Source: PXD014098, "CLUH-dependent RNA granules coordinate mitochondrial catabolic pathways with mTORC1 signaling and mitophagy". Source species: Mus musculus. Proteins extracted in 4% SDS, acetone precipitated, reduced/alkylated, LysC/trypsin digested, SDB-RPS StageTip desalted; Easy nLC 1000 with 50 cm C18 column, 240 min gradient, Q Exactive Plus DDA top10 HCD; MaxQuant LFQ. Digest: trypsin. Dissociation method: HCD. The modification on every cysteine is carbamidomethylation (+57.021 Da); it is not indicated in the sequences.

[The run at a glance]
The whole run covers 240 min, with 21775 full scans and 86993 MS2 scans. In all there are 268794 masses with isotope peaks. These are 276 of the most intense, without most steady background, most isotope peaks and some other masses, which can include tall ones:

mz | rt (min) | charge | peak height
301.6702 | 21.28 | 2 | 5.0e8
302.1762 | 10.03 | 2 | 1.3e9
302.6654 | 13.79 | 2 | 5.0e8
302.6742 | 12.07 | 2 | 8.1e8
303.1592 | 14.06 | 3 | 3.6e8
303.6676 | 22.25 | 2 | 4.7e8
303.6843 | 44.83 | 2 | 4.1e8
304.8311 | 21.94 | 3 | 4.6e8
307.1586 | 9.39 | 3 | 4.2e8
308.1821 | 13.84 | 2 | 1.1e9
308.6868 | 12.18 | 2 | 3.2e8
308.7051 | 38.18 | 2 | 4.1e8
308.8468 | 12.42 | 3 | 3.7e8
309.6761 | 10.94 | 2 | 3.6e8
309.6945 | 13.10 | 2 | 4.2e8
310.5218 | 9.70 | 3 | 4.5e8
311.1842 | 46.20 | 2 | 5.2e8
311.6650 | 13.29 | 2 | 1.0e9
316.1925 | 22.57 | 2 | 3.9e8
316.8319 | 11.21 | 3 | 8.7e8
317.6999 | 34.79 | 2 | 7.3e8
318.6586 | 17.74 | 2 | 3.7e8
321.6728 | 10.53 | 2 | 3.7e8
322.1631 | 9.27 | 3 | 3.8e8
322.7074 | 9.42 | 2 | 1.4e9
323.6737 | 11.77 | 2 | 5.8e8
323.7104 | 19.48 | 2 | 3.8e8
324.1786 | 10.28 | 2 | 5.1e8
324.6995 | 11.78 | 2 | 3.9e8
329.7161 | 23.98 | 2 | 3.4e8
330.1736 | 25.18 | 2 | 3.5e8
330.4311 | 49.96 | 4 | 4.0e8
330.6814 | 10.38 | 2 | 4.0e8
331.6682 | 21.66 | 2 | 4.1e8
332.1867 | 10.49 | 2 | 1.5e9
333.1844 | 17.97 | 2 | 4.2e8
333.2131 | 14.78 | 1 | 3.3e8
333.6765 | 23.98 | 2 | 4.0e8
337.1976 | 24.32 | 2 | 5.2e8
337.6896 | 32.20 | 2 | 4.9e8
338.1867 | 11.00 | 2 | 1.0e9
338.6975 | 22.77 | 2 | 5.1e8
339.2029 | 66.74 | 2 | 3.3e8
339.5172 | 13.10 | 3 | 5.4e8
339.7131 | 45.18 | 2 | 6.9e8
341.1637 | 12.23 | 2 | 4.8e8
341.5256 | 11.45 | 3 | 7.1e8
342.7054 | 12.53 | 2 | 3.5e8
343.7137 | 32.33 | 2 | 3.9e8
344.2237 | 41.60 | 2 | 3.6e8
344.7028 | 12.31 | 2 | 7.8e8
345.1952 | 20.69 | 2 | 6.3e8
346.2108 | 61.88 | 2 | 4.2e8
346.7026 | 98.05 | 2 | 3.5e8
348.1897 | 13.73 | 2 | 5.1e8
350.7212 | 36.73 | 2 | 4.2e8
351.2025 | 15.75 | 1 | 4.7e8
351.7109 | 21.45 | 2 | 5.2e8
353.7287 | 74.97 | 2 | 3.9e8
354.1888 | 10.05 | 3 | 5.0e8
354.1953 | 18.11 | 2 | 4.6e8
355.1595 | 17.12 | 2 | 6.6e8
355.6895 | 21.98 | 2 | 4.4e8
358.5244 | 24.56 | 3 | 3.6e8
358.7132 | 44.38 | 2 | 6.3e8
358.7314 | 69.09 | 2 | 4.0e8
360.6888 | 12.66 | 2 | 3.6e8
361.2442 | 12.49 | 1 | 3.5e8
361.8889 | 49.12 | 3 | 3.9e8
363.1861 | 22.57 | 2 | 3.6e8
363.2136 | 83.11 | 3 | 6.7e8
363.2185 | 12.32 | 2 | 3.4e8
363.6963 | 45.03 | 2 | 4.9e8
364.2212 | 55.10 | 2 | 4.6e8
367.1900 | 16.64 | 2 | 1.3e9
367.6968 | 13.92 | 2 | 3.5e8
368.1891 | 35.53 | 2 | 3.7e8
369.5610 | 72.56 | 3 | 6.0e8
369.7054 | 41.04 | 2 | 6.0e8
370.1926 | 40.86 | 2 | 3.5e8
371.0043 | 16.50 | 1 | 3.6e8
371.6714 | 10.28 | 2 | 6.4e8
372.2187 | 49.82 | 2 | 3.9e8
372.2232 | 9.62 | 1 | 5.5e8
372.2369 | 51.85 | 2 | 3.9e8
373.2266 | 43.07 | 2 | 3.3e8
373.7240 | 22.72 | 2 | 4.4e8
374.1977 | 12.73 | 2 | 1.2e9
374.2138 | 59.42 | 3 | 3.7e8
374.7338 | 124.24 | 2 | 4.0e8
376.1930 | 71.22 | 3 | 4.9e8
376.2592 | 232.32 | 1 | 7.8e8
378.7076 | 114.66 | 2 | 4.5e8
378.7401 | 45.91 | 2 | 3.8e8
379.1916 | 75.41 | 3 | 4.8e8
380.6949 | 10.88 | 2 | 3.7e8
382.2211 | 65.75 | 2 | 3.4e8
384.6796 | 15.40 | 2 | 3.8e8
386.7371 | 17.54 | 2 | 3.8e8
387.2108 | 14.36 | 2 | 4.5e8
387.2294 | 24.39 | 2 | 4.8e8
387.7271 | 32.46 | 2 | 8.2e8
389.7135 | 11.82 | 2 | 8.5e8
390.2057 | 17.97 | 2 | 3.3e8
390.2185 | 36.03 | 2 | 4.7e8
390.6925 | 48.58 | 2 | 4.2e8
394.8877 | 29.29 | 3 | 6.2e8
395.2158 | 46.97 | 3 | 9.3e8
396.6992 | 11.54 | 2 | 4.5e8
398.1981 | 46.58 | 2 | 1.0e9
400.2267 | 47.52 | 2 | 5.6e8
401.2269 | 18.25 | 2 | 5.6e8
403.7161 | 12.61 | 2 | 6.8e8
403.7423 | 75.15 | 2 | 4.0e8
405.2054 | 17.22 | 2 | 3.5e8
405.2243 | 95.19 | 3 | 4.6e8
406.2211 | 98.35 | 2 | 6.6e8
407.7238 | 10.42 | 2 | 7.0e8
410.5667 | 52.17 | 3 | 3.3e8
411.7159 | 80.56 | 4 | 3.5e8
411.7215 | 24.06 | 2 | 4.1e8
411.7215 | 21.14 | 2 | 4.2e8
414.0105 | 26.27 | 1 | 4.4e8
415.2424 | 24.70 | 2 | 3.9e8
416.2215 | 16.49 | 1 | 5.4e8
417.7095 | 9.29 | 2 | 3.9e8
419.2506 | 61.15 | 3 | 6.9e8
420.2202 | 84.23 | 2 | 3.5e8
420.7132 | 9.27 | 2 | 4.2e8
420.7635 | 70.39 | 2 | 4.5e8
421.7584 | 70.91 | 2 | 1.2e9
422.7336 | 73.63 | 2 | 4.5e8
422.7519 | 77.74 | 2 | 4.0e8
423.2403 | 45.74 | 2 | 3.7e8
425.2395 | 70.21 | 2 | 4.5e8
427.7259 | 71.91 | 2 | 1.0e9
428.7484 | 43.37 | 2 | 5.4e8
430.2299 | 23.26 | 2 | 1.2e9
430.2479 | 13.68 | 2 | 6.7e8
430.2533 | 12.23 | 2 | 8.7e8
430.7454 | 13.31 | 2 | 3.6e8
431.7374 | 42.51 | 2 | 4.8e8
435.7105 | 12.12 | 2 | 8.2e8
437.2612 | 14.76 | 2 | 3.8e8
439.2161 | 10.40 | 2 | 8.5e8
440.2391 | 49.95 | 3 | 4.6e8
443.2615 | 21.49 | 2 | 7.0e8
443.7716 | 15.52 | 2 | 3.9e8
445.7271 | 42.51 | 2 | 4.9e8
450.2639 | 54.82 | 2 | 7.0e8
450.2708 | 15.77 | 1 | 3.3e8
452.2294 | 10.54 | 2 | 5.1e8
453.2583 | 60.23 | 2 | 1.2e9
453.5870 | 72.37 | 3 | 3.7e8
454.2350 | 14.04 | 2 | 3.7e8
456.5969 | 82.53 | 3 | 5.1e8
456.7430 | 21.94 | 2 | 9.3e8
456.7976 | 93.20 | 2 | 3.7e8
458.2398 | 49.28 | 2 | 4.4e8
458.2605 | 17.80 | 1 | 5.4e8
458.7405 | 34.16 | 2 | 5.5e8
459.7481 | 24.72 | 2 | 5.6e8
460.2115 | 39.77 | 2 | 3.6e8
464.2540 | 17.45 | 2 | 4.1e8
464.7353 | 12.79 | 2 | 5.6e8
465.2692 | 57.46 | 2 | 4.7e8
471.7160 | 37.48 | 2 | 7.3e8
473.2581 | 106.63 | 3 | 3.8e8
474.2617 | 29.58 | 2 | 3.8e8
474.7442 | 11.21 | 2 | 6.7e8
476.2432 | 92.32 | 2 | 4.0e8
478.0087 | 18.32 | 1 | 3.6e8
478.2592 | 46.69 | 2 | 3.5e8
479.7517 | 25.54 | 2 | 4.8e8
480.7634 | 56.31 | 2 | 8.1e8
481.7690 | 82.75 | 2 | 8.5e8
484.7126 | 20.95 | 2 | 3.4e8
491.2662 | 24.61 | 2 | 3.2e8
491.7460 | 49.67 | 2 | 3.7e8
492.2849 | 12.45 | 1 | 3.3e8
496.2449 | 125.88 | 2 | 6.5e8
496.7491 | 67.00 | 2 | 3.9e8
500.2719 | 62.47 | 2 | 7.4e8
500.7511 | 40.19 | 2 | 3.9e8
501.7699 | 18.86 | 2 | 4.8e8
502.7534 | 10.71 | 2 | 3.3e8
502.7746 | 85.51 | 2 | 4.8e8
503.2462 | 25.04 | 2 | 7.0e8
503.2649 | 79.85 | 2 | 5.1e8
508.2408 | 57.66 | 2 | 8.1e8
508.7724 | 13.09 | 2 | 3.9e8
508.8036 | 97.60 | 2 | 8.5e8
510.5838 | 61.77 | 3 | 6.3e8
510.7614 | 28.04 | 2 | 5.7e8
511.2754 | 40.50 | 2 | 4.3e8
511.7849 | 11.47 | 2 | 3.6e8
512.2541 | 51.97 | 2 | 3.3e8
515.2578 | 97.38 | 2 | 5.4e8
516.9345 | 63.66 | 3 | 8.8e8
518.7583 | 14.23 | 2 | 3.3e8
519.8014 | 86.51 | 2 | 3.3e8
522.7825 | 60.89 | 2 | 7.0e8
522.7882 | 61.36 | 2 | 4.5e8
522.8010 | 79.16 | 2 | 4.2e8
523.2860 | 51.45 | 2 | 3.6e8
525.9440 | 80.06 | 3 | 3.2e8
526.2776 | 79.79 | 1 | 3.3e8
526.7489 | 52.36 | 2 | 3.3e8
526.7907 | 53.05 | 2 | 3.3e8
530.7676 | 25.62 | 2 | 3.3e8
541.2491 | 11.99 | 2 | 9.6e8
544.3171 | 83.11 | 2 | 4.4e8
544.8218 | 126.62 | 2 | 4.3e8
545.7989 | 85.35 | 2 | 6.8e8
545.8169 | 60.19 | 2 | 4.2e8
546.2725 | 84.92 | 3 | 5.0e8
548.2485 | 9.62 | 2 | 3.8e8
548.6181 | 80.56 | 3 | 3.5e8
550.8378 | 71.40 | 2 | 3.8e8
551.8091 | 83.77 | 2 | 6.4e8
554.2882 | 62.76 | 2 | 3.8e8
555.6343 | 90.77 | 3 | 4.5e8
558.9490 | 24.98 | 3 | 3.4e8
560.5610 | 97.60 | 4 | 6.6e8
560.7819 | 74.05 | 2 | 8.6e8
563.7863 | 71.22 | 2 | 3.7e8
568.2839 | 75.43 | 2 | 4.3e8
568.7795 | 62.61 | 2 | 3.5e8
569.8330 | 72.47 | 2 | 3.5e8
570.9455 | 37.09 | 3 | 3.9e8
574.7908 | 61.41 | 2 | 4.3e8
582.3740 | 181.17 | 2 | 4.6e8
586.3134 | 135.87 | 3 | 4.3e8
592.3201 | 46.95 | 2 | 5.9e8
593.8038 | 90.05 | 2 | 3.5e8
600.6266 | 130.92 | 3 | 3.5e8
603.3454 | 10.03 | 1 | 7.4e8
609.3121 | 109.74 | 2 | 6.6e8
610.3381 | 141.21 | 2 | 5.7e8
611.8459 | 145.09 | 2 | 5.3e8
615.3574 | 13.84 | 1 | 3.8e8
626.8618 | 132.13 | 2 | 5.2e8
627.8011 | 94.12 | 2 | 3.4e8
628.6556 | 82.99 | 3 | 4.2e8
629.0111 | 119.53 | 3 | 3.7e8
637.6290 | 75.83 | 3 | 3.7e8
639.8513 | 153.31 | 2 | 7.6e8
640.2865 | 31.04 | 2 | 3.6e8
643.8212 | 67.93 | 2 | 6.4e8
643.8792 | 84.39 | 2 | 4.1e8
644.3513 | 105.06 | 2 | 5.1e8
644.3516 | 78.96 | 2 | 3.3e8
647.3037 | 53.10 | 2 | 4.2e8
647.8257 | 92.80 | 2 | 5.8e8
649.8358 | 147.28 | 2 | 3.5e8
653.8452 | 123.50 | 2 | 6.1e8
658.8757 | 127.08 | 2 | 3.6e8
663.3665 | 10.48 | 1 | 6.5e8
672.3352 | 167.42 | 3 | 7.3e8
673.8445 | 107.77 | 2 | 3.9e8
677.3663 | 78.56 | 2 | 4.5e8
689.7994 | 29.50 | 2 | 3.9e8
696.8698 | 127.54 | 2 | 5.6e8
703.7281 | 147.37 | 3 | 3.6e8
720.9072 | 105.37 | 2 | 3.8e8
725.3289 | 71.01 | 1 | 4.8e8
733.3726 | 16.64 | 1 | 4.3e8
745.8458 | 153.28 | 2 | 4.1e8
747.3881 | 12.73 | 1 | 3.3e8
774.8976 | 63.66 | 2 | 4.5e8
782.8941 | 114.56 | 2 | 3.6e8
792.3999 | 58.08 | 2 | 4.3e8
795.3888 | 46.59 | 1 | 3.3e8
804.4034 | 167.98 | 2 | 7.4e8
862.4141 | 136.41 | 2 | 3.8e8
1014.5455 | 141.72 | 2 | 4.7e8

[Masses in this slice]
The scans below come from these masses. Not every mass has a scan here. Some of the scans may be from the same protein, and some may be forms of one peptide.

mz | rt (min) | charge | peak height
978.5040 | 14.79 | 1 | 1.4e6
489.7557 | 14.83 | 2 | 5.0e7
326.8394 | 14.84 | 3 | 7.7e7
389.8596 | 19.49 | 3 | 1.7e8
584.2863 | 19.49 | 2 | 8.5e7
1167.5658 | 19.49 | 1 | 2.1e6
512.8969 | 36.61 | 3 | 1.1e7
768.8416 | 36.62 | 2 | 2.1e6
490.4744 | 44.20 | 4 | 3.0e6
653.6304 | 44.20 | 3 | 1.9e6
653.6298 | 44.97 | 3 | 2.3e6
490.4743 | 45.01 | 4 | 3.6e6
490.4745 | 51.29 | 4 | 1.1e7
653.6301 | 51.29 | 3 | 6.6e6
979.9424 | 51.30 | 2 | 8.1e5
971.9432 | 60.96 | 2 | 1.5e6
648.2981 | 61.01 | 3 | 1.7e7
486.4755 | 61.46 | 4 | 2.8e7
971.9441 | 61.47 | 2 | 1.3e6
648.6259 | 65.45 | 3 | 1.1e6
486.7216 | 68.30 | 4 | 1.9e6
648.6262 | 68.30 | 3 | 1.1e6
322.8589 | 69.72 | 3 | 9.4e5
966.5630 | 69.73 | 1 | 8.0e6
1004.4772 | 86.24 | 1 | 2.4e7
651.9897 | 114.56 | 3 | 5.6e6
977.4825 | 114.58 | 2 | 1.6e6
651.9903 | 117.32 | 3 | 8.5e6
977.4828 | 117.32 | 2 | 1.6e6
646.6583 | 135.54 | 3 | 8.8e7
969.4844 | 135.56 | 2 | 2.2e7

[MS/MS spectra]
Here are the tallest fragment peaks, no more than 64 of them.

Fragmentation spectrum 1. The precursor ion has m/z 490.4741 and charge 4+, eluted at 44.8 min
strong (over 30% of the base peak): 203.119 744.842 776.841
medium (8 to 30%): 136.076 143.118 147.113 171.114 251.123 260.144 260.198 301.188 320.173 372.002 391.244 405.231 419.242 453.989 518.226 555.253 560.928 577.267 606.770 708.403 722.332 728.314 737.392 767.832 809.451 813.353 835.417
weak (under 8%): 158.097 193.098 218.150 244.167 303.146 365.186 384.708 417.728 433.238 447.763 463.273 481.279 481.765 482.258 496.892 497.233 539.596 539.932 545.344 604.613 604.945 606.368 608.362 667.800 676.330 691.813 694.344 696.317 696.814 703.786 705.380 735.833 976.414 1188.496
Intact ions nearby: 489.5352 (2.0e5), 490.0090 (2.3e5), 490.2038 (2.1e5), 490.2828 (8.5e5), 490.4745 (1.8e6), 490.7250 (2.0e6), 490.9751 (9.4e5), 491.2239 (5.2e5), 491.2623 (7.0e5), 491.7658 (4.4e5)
Peak annotations:
  776.841 y14(2+)
  744.842 y14-CH4SO(2+)
  518.226 y14(3+)
  560.928 y15(3+)
  147.113 y1
  251.123 a2
  728.314 y13(2+)
  767.832 y14-H2O(2+)
  260.144 int MK
  577.267 y5
  606.770 y10(2+)
  136.076 imm Y
  301.188 y3-CH4SO
  497.233 y8-H2O(2+)
  218.150 y2
  604.945 y16(3+)+i
  365.186 y3
  696.814 y13-CH4SO(2+)+i
  676.330 y6-CH4SO
  604.613 y16(3+)
  696.317 y13-CH4SO(2+)
  691.813 b12(2+)
Best candidate: FMKPGGENSRDYPDM(+15.99)AK, 99%

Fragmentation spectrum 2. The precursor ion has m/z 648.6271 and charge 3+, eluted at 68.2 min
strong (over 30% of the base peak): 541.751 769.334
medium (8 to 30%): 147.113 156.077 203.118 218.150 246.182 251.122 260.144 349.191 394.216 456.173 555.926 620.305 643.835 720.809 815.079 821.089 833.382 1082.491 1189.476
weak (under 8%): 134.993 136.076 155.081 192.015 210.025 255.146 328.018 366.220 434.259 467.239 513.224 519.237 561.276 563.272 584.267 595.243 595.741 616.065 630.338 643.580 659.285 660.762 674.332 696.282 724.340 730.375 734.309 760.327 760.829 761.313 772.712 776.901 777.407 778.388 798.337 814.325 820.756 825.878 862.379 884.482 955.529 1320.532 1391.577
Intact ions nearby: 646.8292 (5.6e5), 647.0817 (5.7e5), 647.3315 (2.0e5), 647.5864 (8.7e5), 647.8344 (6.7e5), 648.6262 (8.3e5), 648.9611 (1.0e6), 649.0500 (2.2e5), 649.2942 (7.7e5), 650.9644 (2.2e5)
Relative to scan 1, the neutral mass is about 15.01 Da lighter. The peaks in common include scan 1's y1 and y2. Moved by the same mass, divided by the ion's charge: that scan's y13(2+) to 720.809, y14(2+) to 769.334, y14(3+) to 513.224, y15(3+) to 555.926.
Peak annotations:
  769.334 y14(2+)
  541.751 y9(2+)
  251.122 a2
  147.113 y1
  456.173 int PGGEN(+0.98)
  349.191 y3
  555.926 y15(3+)
  1082.491 y9
  833.382 y15(2+)
  218.150 y2
  720.809 y13(2+)
  260.144 int MK
  136.076 imm Y
  760.829 y14-NH3(2+)
  862.379 b8
  760.327 y14-H2O(2+)
  724.340 y6
  798.337 b14(2+)
  513.224 y14(3+)
  155.081 int PG
Best candidate: FMKPGGEN(+0.98)SRDYPDMAK, 99%

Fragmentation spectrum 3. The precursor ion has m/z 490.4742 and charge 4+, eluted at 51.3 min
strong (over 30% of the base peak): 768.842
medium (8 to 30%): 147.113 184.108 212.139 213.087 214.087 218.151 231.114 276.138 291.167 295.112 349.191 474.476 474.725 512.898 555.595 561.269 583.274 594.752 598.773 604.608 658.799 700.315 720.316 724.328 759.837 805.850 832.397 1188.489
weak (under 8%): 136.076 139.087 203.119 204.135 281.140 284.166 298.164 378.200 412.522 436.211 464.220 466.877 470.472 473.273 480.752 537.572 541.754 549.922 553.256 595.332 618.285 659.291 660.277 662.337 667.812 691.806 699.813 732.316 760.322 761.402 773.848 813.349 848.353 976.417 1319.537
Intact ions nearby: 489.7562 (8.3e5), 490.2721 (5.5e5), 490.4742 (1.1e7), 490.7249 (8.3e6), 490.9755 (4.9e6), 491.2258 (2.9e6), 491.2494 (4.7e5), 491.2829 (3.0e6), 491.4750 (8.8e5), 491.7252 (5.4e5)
The same precursor as scan 1, but 6 min later. A modification may sit on another residue here, which would move the fragments between the two sites. Recurring here: that scan's y1, y2 and y16(3+).
Peak annotations:
  768.842 y14(2+)
  147.113 y1
  349.191 y3
  474.476 p-CH4SO(4+)
  805.850 b14(2+)
  604.608 y16(3+)
  474.725 p-CH4SO(4+)+i
  512.898 y14(3+)
  218.151 y2
  598.773 y10(2+)
  555.595 y15(3+)
  561.269 y5
  720.316 y13(2+)
  213.087 int PD
  231.114 b2-CH4SO
  276.138 int M(+15.99)K
  295.112 b2
  700.315 b12(2+)+i
  724.328 y6
  759.837 y14-H2O(2+)
  537.572 b14(3+)
  136.076 imm Y
  699.813 b12(2+)
  760.322 y14-NH3(2+)
  541.754 y9(2+)
  691.806 y12(2+)
  412.522 b11(3+)
  281.140 y5(2+)
  464.220 y4
  466.877 b12(3+)
  618.285 b11(2+)
Best candidate: FM(+15.99)KPGGENSRDYPDMAK, 99%

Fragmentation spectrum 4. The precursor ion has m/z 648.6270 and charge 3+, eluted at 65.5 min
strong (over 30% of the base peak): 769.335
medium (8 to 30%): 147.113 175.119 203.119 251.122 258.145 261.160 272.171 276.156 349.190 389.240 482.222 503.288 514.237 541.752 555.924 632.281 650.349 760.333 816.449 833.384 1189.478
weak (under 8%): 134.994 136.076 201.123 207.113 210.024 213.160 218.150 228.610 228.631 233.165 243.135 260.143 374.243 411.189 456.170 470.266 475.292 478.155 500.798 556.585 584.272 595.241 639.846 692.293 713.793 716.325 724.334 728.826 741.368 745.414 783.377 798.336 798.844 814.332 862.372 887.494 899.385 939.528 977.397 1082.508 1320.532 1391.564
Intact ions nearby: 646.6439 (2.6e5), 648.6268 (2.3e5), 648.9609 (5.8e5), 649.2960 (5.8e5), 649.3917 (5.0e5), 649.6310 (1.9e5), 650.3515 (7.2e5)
The same precursor as scan 2, but 3 min earlier. The peaks in common include that scan's y2, y3, y6, y9, y9(2+), y14(2+), y15(2+) and y15(3+).
Peak annotations:
  769.335 y14(2+)
  147.113 y1
  541.752 y9(2+)
  251.122 a2
  555.924 y15(3+)
  833.384 y15(2+)
  349.190 y3
  760.333 y14-H2O(2+)
  724.334 y6
  218.150 y2
  136.076 imm Y
  201.123 y2-NH3
  260.143 int MK
  456.170 int PGGEN(+0.98)
  798.844 b14(2+)+i
  899.385 b16(2+)
  1082.508 y9
  798.336 b14(2+)
  862.372 b8
Best candidate: FMKPGGEN(+0.98)SRDYPDMAK, 98%

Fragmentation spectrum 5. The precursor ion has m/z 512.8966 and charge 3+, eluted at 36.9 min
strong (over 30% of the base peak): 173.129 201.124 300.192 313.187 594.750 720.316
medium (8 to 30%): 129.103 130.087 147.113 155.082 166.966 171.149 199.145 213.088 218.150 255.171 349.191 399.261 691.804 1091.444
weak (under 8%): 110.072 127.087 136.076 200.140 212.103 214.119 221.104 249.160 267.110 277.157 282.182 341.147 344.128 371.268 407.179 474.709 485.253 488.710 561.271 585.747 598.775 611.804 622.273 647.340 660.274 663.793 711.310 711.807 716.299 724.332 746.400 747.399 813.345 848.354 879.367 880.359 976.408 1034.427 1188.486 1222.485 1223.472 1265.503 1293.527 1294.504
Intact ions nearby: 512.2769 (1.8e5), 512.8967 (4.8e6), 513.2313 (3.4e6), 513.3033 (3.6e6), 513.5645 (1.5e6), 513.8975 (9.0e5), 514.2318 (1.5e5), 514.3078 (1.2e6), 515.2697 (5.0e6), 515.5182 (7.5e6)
Against scan 4, the neutral mass is about 407.19 Da lighter. Shared peaks include that scan's y1, y2, y3 and y6. Moved by the same mass, divided by the ion's charge: scan 4's b14(2+) to 594.750 (b11(2+) here).
Peak annotations:
  201.124 y2-NH3
  720.316 y13(2+)
  594.750 b11(2+)
  147.113 y1
  129.103 y1-H2O
  130.087 y1-NH3
  349.191 y3
  691.804 y12(2+)
  218.150 y2
  213.088 int PD
  155.082 b2
  136.076 imm Y
  488.710 b9(2+)
  561.271 y5
  127.087 a2
  1188.486 b11
  724.332 y6
  660.274 b12(2+)
  407.179 b8(2+)
  598.775 y10(2+)
  976.408 b9
  711.807 y13-NH3(2+)
  711.310 y13-H2O(2+)
  200.140 y2-H2O
  341.147 b4
  212.103 b3
  813.345 b8
  344.128 int PDM
  585.747 b11-H2O(2+)
Best candidate: PGGENSRDYPDMAK, 99%

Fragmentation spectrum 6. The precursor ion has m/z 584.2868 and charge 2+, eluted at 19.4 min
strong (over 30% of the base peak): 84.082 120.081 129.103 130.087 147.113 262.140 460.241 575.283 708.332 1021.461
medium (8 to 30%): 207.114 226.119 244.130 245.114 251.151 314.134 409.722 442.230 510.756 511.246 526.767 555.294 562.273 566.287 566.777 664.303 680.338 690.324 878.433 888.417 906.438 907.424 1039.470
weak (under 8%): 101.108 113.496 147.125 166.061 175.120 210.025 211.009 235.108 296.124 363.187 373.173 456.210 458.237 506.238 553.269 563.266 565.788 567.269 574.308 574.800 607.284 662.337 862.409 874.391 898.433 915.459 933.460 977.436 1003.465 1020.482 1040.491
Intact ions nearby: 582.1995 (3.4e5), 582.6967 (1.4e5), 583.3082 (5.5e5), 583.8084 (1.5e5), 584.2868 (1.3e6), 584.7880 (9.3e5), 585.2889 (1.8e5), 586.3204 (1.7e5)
Peak annotations:
  147.113 y1
  708.332 b6
  129.103 y1-H2O
  262.140 y2
  1021.461 b9
  120.081 imm F
  575.283 p-H2O(2+)
  84.082 imm K-NH3
  130.087 y1-NH3
  460.241 y4
  906.438 b8
  409.722 y7(2+)
  442.230 y4-H2O
  510.756 y9(2+)
  207.114 a2
  314.134 int PTD
  878.433 a8
  680.338 a6
  244.130 y2-H2O
  690.324 b6-H2O
  245.114 y2-NH3
  888.417 b8-H2O
  506.238 b4
  933.460 y8
  296.124 int PTD-H2O
  363.187 y3
  235.108 b2
  101.108 imm K
  915.459 y8-H2O
  607.284 b5
  662.337 y6
Best candidate: FSDRTTPTDK, 99%

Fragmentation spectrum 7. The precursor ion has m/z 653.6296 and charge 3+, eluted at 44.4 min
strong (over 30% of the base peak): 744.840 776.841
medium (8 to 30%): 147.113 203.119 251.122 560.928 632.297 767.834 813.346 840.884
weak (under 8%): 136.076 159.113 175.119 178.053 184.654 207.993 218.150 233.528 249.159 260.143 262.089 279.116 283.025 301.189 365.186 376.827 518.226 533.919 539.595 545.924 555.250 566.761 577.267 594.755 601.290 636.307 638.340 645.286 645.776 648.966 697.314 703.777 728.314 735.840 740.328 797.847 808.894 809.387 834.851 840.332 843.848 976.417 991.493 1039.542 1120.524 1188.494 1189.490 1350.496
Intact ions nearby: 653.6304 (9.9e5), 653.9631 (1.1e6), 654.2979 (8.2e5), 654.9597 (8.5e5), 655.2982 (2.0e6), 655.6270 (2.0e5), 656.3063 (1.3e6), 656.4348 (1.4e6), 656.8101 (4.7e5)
The same neutral mass as scan 1, in a different charge state and at about the same time. Recurring here: that scan's y1, y2, y3, y5, y13(2+), y14(2+), y14(3+) and y15(3+).
Peak annotations:
  776.841 y14(2+)
  744.840 y14-CH4SO(2+)
  560.928 y15(3+)
  251.122 a2
  840.884 y15(2+)
  147.113 y1
  767.834 y14-H2O(2+)
  632.297 p-CH4SO(3+)
  728.314 y13(2+)
  279.116 b2
  260.143 int MK
  301.189 y3-CH4SO
  740.328 y6
  365.186 y3
  797.847 b14(2+)
  518.226 y14(3+)
  577.267 y5
  218.150 y2
  136.076 imm Y
  601.290 b6-NH3
Best candidate: FMKPGGENSRDYPDM(+15.99)AK, 99%

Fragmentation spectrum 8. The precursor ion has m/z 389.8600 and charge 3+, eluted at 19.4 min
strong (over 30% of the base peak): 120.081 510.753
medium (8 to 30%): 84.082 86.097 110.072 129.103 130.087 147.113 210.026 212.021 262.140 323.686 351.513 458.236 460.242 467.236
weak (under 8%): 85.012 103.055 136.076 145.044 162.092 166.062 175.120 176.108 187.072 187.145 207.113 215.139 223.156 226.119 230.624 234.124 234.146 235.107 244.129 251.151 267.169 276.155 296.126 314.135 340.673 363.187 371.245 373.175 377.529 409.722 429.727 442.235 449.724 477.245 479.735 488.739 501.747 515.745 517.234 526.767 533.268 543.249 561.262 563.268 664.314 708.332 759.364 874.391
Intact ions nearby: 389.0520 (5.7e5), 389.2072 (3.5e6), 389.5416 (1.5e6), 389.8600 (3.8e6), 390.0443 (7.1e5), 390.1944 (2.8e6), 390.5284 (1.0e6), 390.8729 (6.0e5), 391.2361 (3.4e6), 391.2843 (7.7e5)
The same neutral mass as scan 6, at another charge and at about the same time. The peaks in common include that scan's b2, b6, y1, y2, y3, y4, y7(2+) and y9(2+).
Peak annotations:
  120.081 imm F
  510.753 y9(2+)
  147.113 y1
  84.082 imm K-NH3
  129.103 y1-H2O
  130.087 y1-NH3
  467.236 y8(2+)
  460.242 y4
  262.140 y2
  501.747 y9-H2O(2+)
  207.113 a2
  409.722 y7(2+)
  230.624 y4(2+)
  363.187 y3
  314.135 int PTD
  708.332 b6
  442.235 y4-H2O
  235.107 b2
  244.129 y2-H2O
  296.126 int PTD-H2O
Best candidate: FSDRTTPTDK, 99%

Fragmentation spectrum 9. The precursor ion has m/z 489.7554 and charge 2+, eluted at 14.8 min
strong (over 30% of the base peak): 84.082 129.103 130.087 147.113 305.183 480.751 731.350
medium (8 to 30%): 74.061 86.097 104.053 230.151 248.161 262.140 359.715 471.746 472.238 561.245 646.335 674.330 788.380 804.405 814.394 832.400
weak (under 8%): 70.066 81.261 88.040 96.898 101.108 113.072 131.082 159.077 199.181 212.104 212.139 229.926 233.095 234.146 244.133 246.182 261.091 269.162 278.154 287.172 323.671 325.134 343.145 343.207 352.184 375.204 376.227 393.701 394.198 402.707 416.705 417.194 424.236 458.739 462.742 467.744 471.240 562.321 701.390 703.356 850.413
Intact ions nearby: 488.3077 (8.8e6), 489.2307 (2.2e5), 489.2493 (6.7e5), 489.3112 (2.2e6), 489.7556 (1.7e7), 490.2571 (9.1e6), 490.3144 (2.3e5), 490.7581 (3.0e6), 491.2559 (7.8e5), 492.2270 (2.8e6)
Peak annotations:
  147.113 y1
  129.103 y1-H2O
  480.751 p-H2O(2+)
  84.082 imm K-NH3
  130.087 y1-NH3
  731.350 b7
  305.183 y3
  248.161 y2
  674.330 b6
  104.053 imm M
  646.335 a6
  832.400 b8
  74.061 imm T
  86.097 imm L/I
  359.715 y7(2+)
  804.405 a8
  230.151 y2-H2O
  561.245 b5
  814.394 b8-H2O
  233.095 a2
  417.194 b3
  101.108 imm K
  562.321 y6
  261.091 b2
  287.172 y3-H2O
  703.356 a7
  701.390 y7-NH3
  131.082 int GT-CO
  424.236 y8(2+)
  159.077 int GT
  416.705 b8(2+)
Best candidate: MERGSIGTK, 99%

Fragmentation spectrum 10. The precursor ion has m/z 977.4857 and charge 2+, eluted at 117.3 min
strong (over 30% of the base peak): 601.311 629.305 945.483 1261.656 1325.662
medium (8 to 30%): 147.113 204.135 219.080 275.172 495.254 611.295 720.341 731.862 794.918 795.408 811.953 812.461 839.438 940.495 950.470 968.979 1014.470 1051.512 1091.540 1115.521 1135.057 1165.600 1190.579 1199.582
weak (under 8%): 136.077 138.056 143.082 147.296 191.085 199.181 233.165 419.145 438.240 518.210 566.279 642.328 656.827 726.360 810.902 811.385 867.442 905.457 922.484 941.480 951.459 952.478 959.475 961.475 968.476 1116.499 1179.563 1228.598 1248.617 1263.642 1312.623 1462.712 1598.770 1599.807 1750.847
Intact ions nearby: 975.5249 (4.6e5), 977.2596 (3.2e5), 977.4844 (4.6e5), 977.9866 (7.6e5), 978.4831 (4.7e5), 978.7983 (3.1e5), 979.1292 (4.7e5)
Peak annotations:
  629.305 b6
  945.483 p-CH4SO(2+)
  1325.662 y12
  1261.656 y12-CH4SO
  601.311 a6
  1014.470 y9
  940.495 b9
  950.470 y9-CH4SO
  204.135 y2
  839.438 b8
  147.113 y1
  275.172 y3
  1115.521 y10
  495.254 y5
  611.295 b6-H2O
  968.979 p-NH3(2+)
  731.862 y13(2+)
  1165.600 b11
  922.484 b9-H2O
  968.476 p-H2O(2+)
  1462.712 y13
  1750.847 b16
  1228.598 y11
  642.328 y6
  1312.623 b12
  810.902 y15(2+)
  726.360 b7
  656.827 b12(2+)
  438.240 y4
  136.077 imm Y
  867.442 y16(2+)
Best candidate: YGLSAHPITPQM(+15.99)FGYAGK, 99%

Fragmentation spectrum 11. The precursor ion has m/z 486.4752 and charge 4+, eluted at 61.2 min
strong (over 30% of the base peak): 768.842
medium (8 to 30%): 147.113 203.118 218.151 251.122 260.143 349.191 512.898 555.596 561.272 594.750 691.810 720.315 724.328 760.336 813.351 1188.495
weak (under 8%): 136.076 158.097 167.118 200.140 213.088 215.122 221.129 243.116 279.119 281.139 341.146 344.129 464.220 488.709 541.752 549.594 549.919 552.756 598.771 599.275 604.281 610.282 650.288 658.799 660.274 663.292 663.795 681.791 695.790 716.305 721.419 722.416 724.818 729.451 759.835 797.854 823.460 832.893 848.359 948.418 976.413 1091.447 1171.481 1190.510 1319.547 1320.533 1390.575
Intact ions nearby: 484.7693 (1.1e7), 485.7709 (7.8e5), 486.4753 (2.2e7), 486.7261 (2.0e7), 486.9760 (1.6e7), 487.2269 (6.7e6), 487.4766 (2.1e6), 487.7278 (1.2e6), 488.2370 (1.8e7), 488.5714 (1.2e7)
Against scan 4, the neutral mass is about 0.99 Da lighter. Recurring here: that scan's y1, y2, y3, y6 and y9(2+). Moved by the same mass, divided by the ion's charge: scan 4's b14(2+) to 797.854, y14(2+) to 768.842, y15(2+) to 832.893, y15(3+) to 555.596.
Peak annotations:
  768.842 y14(2+)
  512.898 y14(3+)
  555.596 y15(3+)
  720.315 y13(2+)
  349.191 y3
  251.122 a2
  147.113 y1
  724.328 y6
  760.336 y14-NH3(2+)
  260.143 int MK
  218.151 y2
  561.272 y5
  691.810 b12(2+)
  759.835 y14-H2O(2+)
  797.854 b14(2+)
  599.275 y16(3+)
  598.771 y10(2+)
  213.088 int PD
  136.076 imm Y
  464.220 y4
  610.282 b11(2+)
  200.140 y2-H2O
  341.146 int PGGE
  541.752 y9(2+)
  832.893 y15(2+)
  948.418 b9
  281.139 y5(2+)
  663.795 y11(2+)+i
  663.292 y11(2+)
  279.119 b2
  344.129 int PDM
Best candidate: FMKPGGENSRDYPDMAK, 99%

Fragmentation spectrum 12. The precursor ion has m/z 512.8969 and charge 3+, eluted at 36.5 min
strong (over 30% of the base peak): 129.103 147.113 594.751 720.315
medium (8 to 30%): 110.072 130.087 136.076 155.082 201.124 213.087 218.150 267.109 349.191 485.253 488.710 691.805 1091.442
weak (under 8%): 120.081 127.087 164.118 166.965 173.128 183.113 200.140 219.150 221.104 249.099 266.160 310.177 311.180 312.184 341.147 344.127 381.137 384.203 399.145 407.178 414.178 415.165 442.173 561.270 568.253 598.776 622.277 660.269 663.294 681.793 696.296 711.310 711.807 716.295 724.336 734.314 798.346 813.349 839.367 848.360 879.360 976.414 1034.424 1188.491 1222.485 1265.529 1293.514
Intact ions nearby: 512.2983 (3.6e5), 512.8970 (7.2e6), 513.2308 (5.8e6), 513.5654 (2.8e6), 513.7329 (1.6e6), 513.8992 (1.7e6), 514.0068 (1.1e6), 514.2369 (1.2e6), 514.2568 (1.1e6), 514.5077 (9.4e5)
Same precursor as scan 5 and at about the same time. Recurring here: scan 5's y1, y2, y3, y5, y6, y10(2+), y12(2+) and y13(2+).
Peak annotations:
  720.315 y13(2+)
  594.751 b11(2+)
  147.113 y1
  129.103 y1-H2O
  130.087 y1-NH3
  218.150 y2
  349.191 y3
  691.805 y12(2+)
  155.082 b2
  488.710 b9(2+)
  136.076 imm Y
  201.124 y2-NH3
  213.087 int PD
  724.336 y6
  561.270 y5
  1188.491 b11
  976.414 b9
  660.269 b12(2+)
  127.087 a2
  598.776 y10(2+)
  407.178 b8(2+)
  200.140 y2-H2O
  341.147 b4
  711.807 y13-NH3(2+)
  344.127 int PDM
  813.349 b8
  663.294 y11(2+)
  711.310 y13-H2O(2+)
  839.367 y7
  415.165 int PDMA
Best candidate: PGGENSRDYPDMAK, 99%

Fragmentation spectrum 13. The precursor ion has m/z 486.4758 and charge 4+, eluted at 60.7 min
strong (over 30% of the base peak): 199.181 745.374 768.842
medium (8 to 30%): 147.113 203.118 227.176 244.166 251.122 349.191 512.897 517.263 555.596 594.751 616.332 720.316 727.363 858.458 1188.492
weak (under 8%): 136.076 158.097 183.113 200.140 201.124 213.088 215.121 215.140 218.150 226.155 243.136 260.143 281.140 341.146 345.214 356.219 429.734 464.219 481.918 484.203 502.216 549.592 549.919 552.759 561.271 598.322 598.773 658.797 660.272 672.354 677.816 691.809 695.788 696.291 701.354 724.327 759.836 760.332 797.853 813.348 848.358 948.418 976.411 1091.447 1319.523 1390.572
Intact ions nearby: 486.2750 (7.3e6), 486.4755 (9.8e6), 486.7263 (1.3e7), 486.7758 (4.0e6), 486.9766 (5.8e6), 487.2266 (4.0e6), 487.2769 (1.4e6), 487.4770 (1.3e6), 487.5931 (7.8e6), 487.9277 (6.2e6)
Same precursor as scan 11 and at about the same time. Shared peaks include that scan's y4, y5, y5(2+), y10(2+), y13(2+), y14(2+), y14(3+) and y15(3+).
Peak annotations:
  768.842 y14(2+)
  512.897 y14(3+)
  349.191 y3
  147.113 y1
  720.316 y13(2+)
  555.596 y15(3+)
  251.122 a2
  760.332 y14-NH3(2+)
  218.150 y2
  561.271 y5
  759.836 y14-H2O(2+)
  691.809 b12(2+)
  598.773 y10(2+)
  797.853 b14(2+)
  136.076 imm Y
  464.219 y4
  201.124 y2-NH3
  281.140 y5(2+)
  341.146 int PGGE
  948.418 b9
  200.140 y2-H2O
Best candidate: FMKPGGENSRDYPDMAK, 99%

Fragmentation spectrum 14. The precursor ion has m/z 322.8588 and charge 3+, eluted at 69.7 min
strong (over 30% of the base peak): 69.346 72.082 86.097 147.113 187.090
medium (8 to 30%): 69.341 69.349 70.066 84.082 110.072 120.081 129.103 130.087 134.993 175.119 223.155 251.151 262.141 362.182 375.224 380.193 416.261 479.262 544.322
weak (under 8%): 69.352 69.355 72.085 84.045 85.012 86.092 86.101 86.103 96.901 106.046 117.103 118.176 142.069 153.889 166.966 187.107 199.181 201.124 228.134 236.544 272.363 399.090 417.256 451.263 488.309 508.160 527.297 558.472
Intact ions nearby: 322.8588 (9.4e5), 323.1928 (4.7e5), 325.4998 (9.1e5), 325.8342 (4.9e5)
Peak annotations:
  86.097 imm L/I
  72.082 imm V
  147.113 y1
  262.141 y2
  129.103 y1-H2O
  380.193 b3
  362.182 b3-H2O
  375.224 y3
  479.262 b4
  84.082 imm K-NH3
  110.072 imm H
  251.151 b2
  130.087 y1-NH3
  223.155 a2
  488.309 y4
  84.045 imm E-H2O
Best candidate: HIEVLIDK, 99%

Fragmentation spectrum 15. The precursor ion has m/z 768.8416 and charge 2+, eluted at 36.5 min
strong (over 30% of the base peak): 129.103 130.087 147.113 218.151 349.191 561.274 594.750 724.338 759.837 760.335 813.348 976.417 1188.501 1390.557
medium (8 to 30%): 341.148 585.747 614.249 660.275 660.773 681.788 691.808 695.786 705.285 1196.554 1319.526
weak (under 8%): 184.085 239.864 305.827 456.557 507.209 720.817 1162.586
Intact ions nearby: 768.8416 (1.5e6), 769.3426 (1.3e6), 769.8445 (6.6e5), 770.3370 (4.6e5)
The same neutral mass as scan 12, in a different charge state and at about the same time. The peaks in common include scan 12's b11(2+), b12(2+), y1, y2, y3, y5, y6 and y12(2+).
Peak annotations:
  1188.501 b11
  594.750 b11(2+)
  813.348 b8
  349.191 y3
  218.151 y2
  129.103 y1-H2O
  760.335 p-NH3(2+)
  1390.557 b13
  759.837 p-H2O(2+)
  724.338 y6
  147.113 y1
  976.417 b9
  130.087 y1-NH3
  561.274 y5
  1319.526 b12
  695.786 b13(2+)
  660.773 b12(2+)+i
  660.275 b12(2+)
  1196.554 y10
  691.808 y12(2+)
  585.747 b11-H2O(2+)
  341.148 b4
Best candidate: PGGENSRDYPDMAK, 99%

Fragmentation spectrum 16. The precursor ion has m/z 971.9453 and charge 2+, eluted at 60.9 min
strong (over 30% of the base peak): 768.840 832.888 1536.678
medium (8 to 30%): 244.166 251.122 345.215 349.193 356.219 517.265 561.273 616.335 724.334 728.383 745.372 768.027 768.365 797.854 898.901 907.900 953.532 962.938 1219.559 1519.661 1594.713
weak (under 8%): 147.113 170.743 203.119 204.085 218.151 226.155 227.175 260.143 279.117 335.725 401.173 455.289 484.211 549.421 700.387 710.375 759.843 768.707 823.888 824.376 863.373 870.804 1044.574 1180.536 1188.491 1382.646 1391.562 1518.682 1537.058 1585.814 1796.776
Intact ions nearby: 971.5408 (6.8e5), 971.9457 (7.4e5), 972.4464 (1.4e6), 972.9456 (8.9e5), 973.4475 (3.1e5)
The same neutral mass as scan 13, in a different charge state and at about the same time. Recurring here: that scan's b14(2+), y1, y2, y3, y5 and y14(2+).
Peak annotations:
  1536.678 y14
  768.840 y14(2+)
  832.888 y15(2+)
  724.334 y6
  898.901 b16(2+)
  962.938 p-H2O(2+)
  251.122 a2
  1219.559 b11
  561.273 y5
  349.193 y3
  797.854 b14(2+)
  1594.713 b14
  1519.661 y14-NH3
  260.143 int MK
  863.373 b15(2+)
  279.117 b2
  1518.682 y14-H2O
  759.843 y14-H2O(2+)
  218.151 y2
  1796.776 b16
  823.888 y15-H2O(2+)
  824.376 y15-NH3(2+)
  147.113 y1
  226.155 int KP
Best candidate: FMKPGGENSRDYPDMAK, 90%

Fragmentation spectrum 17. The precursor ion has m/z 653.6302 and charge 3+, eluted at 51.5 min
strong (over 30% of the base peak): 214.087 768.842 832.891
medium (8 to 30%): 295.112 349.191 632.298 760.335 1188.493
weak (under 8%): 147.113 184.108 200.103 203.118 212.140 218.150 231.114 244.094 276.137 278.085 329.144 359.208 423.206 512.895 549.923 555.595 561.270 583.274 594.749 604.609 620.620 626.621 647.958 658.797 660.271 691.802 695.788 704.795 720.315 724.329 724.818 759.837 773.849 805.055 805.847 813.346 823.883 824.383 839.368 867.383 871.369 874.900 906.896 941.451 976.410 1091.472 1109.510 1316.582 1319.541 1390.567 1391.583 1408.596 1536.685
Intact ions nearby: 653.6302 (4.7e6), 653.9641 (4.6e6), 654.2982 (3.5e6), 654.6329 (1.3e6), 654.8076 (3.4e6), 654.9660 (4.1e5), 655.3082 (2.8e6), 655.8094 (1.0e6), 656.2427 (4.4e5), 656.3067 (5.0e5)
The same neutral mass as scan 3, in a different charge state and at about the same time. Shared peaks include scan 3's y5, y6, y12(2+), y13(2+), y14(2+), y14(3+), y15(3+) and y16(3+).
Peak annotations:
  768.842 y14(2+)
  832.891 y15(2+)
  632.298 p-CH4SO(3+)
  295.112 b2
  349.191 y3
  760.335 y14-NH3(2+)
  147.113 y1
  805.847 b14(2+)
  555.595 y15(3+)
  231.114 b2-CH4SO
  724.329 y6
  720.315 y13(2+)
  218.150 y2
  759.837 y14-H2O(2+)
  276.137 int M(+15.99)K
  604.609 y16(3+)
  359.208 b3-CH4SO
  561.270 y5
  824.383 y15-NH3(2+)
  871.369 b15(2+)
  423.206 b3
  823.883 y15-H2O(2+)
  906.896 b16(2+)
  691.802 y12(2+)
  839.368 y7
  512.895 y14(3+)
  1536.685 y14
  647.958 p-NH3(3+)
  244.094 int EN
Best candidate: FM(+15.99)KPGGENSRDYPDMAK, 99%

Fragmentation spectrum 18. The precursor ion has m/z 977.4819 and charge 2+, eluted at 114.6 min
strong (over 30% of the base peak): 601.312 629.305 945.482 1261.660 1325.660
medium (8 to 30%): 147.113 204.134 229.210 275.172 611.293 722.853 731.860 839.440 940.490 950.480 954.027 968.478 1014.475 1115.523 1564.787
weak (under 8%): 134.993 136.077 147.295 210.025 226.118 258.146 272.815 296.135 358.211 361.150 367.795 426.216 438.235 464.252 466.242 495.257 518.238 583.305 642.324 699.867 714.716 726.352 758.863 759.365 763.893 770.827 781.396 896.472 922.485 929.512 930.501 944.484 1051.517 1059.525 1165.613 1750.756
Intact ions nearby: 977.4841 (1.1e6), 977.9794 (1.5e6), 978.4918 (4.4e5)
The same precursor as scan 10, but 3 min earlier. The peaks in common include that scan's y3, y4, y5, y6, y9, y10, y12 and y13(2+).
Peak annotations:
  945.482 p-CH4SO(2+)
  629.305 b6
  1325.660 y12
  1261.660 y12-CH4SO
  601.312 a6
  1014.475 y9
  940.490 b9
  204.134 y2
  731.860 y13(2+)
  1115.523 y10
  950.480 y9-CH4SO
  275.172 y3
  611.293 b6-H2O
  839.440 b8
  722.853 y13-H2O(2+)
  968.478 p-H2O(2+)
  147.113 y1
  136.077 imm Y
  922.485 b9-H2O
  1051.517 y10-CH4SO
  495.257 y5
  642.324 y6
  699.867 y13-CH4SO(2+)
  759.365 b14(2+)+i
  758.863 b14(2+)
  1165.613 b11
  438.235 y4
  583.305 b11(2+)
  226.118 int PQ
  726.352 b7
  258.146 y3-NH3
  296.135 int SAH
Best candidate: YGLSAHPITPQM(+15.99)FGYAGK, 99%

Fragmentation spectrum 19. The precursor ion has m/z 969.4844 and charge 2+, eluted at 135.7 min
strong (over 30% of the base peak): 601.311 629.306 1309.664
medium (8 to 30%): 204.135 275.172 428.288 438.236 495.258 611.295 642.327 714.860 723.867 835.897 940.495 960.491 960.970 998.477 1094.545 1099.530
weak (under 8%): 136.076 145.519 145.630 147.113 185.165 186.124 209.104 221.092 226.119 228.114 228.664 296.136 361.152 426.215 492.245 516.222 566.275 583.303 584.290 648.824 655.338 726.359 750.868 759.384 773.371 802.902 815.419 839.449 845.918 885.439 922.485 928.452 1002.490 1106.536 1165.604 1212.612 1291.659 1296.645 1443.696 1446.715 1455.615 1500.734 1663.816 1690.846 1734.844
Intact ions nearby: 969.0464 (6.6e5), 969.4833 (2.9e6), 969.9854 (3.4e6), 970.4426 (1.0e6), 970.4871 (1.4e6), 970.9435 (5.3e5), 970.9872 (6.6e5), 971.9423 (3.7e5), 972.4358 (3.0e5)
Compared with scan 18, the neutral mass is about 15.99 Da lighter. Recurring here: scan 18's b11, b11(2+), y1, y2, y3, y4, y5 and y6. Moved by the same mass, divided by the ion's charge: that scan's b14(2+) to 750.868, y9 to 998.477, y10 to 1099.530, y12 to 1309.664, y13(2+) to 723.867.
Peak annotations:
  1309.664 y12
  629.306 b6
  601.311 a6
  998.477 y9
  275.172 y3
  204.135 y2
  495.258 y5
  1099.530 y10
  940.495 b9
  960.491 p-H2O(2+)
  642.327 y6
  611.295 b6-H2O
  723.867 y13(2+)
  714.860 y13-H2O(2+)
  438.236 y4
  960.970 p-NH3(2+)
  1296.645 b12
  1443.696 b13
  1663.816 b15
  1165.604 b11
  136.076 imm Y
  147.113 y1
  1446.715 y13
  839.449 b8
  750.868 b14(2+)
  1734.844 b16
  1500.734 b14
  802.902 y15(2+)
  773.371 y7
  922.485 b9-H2O
  648.824 b12(2+)
  583.303 b11(2+)
  1212.612 y11
  492.245 b5
  296.136 int SAH
  209.104 int AH
  726.359 b7
  186.124 y2-H2O
  1291.659 y12-H2O
  759.384 y14(2+)
  655.338 y12(2+)
  221.092 b2
  226.119 int PQ
Best candidate: YGLSAHPITPQMFGYAGK, 99%

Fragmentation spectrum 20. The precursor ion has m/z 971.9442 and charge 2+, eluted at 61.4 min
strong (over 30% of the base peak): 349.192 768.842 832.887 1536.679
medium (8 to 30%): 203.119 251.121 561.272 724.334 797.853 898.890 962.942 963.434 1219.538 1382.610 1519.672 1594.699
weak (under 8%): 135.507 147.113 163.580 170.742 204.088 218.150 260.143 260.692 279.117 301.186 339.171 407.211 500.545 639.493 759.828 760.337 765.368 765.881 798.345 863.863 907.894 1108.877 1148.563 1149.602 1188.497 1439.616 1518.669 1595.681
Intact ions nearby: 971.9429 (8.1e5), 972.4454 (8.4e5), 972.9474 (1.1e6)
Same neutral mass as scan 13, in a different charge state. Recurring here: scan 13's b14(2+), y1, y2, y3, y5 and y14(2+).
Peak annotations:
  1536.679 y14
  768.842 y14(2+)
  832.887 y15(2+)
  349.192 y3
  963.434 p-NH3(2+)
  724.334 y6
  898.890 b16(2+)
  962.942 p-H2O(2+)
  251.121 a2
  561.272 y5
  1594.699 b14
  797.853 b14(2+)
  1382.610 b12
  407.211 b3
  260.143 int MK
  147.113 y1
  279.117 b2
  1518.669 y14-H2O
  1439.616 y13
  218.150 y2
Best candidate: FMKPGGENSRDYPDMAK, 99%

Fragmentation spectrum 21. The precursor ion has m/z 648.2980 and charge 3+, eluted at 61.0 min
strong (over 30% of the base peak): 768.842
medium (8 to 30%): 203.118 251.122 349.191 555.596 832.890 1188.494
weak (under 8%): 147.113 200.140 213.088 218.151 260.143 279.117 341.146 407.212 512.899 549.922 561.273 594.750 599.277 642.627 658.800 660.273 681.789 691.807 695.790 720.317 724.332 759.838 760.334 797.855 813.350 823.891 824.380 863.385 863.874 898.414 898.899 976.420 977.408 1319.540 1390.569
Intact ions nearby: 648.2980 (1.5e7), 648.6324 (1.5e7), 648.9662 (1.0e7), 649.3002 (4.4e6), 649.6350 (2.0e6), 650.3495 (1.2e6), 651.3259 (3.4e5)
Same neutral mass as scan 11, at another charge and at about the same time. Shared peaks include that scan's y5, y6, y13(2+), y14(2+), y14(3+), y15(2+), y15(3+) and y16(3+).
Peak annotations:
  768.842 y14(2+)
  251.122 a2
  832.890 y15(2+)
  555.596 y15(3+)
  349.191 y3
  260.143 int MK
  724.332 y6
  147.113 y1
  760.334 y14-NH3(2+)
  720.317 y13(2+)
  759.838 y14-H2O(2+)
  797.855 b14(2+)
  218.151 y2
  279.117 b2
  561.273 y5
  898.899 b16(2+)
  512.899 y14(3+)
  823.891 y15-H2O(2+)
  824.380 y15-NH3(2+)
  691.807 b12(2+)
  599.277 y16(3+)
  898.414 y16(2+)
  407.212 b3
  200.140 y2-H2O
  642.627 p-NH3(3+)
  213.088 int PD
  341.146 int PGGE
Best candidate: FMKPGGENSRDYPDMAK, 99%

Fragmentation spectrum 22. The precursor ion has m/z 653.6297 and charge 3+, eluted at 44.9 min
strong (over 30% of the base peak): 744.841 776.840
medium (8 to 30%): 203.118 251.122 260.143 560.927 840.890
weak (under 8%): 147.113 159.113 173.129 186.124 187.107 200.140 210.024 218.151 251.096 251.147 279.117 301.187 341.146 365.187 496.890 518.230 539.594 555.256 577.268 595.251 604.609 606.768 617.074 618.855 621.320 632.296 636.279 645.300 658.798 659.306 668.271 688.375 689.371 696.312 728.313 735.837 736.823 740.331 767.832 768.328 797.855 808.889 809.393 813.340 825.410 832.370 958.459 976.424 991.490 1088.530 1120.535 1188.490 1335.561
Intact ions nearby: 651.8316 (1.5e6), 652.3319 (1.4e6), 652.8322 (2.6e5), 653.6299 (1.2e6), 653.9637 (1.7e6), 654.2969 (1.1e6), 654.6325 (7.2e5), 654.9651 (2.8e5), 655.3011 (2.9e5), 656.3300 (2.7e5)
Same neutral mass as scan 1, at another charge and at about the same time. Shared peaks include scan 1's y3, y5, y10(2+), y13(2+), y14(2+), y14(3+), y15(3+) and y16(3+).
Peak annotations:
  776.840 y14(2+)
  744.841 y14-CH4SO(2+)
  251.122 a2
  560.927 y15(3+)
  840.890 y15(2+)
  260.143 int MK
  768.328 y14-NH3(2+)
  632.296 p-CH4SO(3+)
  809.393 y15-CH4SO(2+)+i
  365.187 y3
  767.832 y14-H2O(2+)
  147.113 y1
  808.889 y15-CH4SO(2+)
  728.313 y13(2+)
  740.331 y6
  279.117 b2
  301.187 y3-CH4SO
  797.855 b14(2+)
  696.312 y13-CH4SO(2+)
  218.151 y2
  518.230 y14(3+)
  577.268 y5
  832.370 y15-NH3(2+)
  200.140 y2-H2O
  604.609 y16(3+)
  606.768 y10(2+)
  341.146 int PGGE
Best candidate: FMKPGGENSRDYPDM(+15.99)AK, 99%

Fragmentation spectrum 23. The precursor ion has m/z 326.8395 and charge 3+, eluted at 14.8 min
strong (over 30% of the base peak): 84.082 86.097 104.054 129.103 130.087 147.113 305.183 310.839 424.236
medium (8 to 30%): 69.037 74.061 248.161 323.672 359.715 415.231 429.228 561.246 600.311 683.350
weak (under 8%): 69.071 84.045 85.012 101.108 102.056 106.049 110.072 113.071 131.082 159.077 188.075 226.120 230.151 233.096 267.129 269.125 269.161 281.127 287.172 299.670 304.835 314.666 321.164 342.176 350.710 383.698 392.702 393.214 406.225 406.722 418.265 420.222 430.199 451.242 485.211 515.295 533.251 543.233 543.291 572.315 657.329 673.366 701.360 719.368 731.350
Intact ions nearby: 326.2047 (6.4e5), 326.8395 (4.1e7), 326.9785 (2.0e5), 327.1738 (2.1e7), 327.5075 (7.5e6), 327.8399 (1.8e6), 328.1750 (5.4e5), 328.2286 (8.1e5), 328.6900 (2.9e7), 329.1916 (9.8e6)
The same neutral mass as scan 9, in a different charge state and at about the same time. The peaks in common include that scan's b5, b7, y1, y2, y3, y7(2+) and y8(2+).
Peak annotations:
  424.236 y8(2+)
  104.054 imm M
  129.103 y1-H2O
  84.082 imm K-NH3
  147.113 y1
  86.097 imm L/I
  130.087 y1-NH3
  305.183 y3
  74.061 y1(2+)
  415.231 y8-H2O(2+)
  561.246 b5
  359.715 y7(2+)
  248.161 y2
  84.045 imm E-H2O
  533.251 a5
  159.077 int GT
  287.172 y3-H2O
  230.151 y2-H2O
  233.096 a2
  418.265 y4
  321.164 p-NH3(3+)
  101.108 imm K
  131.082 int GT-CO
  543.233 b5-H2O
  102.056 imm E
  281.127 b5(2+)
  350.710 y7-H2O(2+)
  731.350 b7
Best candidate: MERGSIGTK, 99%

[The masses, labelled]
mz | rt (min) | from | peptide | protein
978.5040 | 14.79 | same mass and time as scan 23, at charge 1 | MERGSIGTK | Scp2
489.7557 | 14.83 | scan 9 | MERGSIGTK | Scp2
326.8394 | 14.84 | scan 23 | MERGSIGTK | Scp2
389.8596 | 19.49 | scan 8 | FSDRTTPTDK | Scp2
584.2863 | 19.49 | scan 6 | FSDRTTPTDK | Scp2
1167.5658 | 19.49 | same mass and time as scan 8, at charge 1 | FSDRTTPTDK | Scp2
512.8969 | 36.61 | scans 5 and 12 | PGGENSRDYPDMAK | Scp2
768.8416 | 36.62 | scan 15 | PGGENSRDYPDMAK | Scp2
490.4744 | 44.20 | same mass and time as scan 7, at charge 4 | FMKPGGENSRDYPDM(+15.99)AK | Scp2
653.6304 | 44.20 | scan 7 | FMKPGGENSRDYPDM(+15.99)AK | Scp2
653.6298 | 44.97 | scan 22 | FMKPGGENSRDYPDM(+15.99)AK | Scp2
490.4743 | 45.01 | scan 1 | FMKPGGENSRDYPDM(+15.99)AK | Scp2
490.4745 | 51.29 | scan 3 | FM(+15.99)KPGGENSRDYPDMAK | Scp2
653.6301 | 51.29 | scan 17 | FM(+15.99)KPGGENSRDYPDMAK | Scp2
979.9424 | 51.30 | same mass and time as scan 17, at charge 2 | FM(+15.99)KPGGENSRDYPDMAK | Scp2
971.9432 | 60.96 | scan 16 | FMKPGGENSRDYPDMAK | Scp2
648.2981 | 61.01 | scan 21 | FMKPGGENSRDYPDMAK | Scp2
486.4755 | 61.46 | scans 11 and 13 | FMKPGGENSRDYPDMAK | Scp2
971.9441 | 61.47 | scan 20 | FMKPGGENSRDYPDMAK | Scp2
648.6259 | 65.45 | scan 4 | FMKPGGEN(+0.98)SRDYPDMAK | Scp2
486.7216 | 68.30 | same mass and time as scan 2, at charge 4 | FMKPGGEN(+0.98)SRDYPDMAK | Scp2
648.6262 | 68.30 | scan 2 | FMKPGGEN(+0.98)SRDYPDMAK | Scp2
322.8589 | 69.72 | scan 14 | HIEVLIDK | Scp2
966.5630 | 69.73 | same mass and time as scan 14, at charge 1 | HIEVLIDK | Scp2
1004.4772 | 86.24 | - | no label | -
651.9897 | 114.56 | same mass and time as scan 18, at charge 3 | YGLSAHPITPQM(+15.99)FGYAGK | Scp2
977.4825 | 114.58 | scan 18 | YGLSAHPITPQM(+15.99)FGYAGK | Scp2
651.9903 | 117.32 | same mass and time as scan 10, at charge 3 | YGLSAHPITPQM(+15.99)FGYAGK | Scp2
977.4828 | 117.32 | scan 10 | YGLSAHPITPQM(+15.99)FGYAGK | Scp2
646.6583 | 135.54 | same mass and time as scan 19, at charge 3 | YGLSAHPITPQMFGYAGK | Scp2
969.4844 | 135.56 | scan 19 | YGLSAHPITPQMFGYAGK | Scp2

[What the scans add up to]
- Scans 1, 2, 3, 4, 5, 6, 7, 8, 9, 10, 11, 12, 13, 14, 15, 16, 17, 18, 19, 20, 21, 22 and 23: 6 peptides of Sterol carrier protein 2 (Scp2, P32020). These scans cover residues 24-40 and 124-168 of its 547 residues.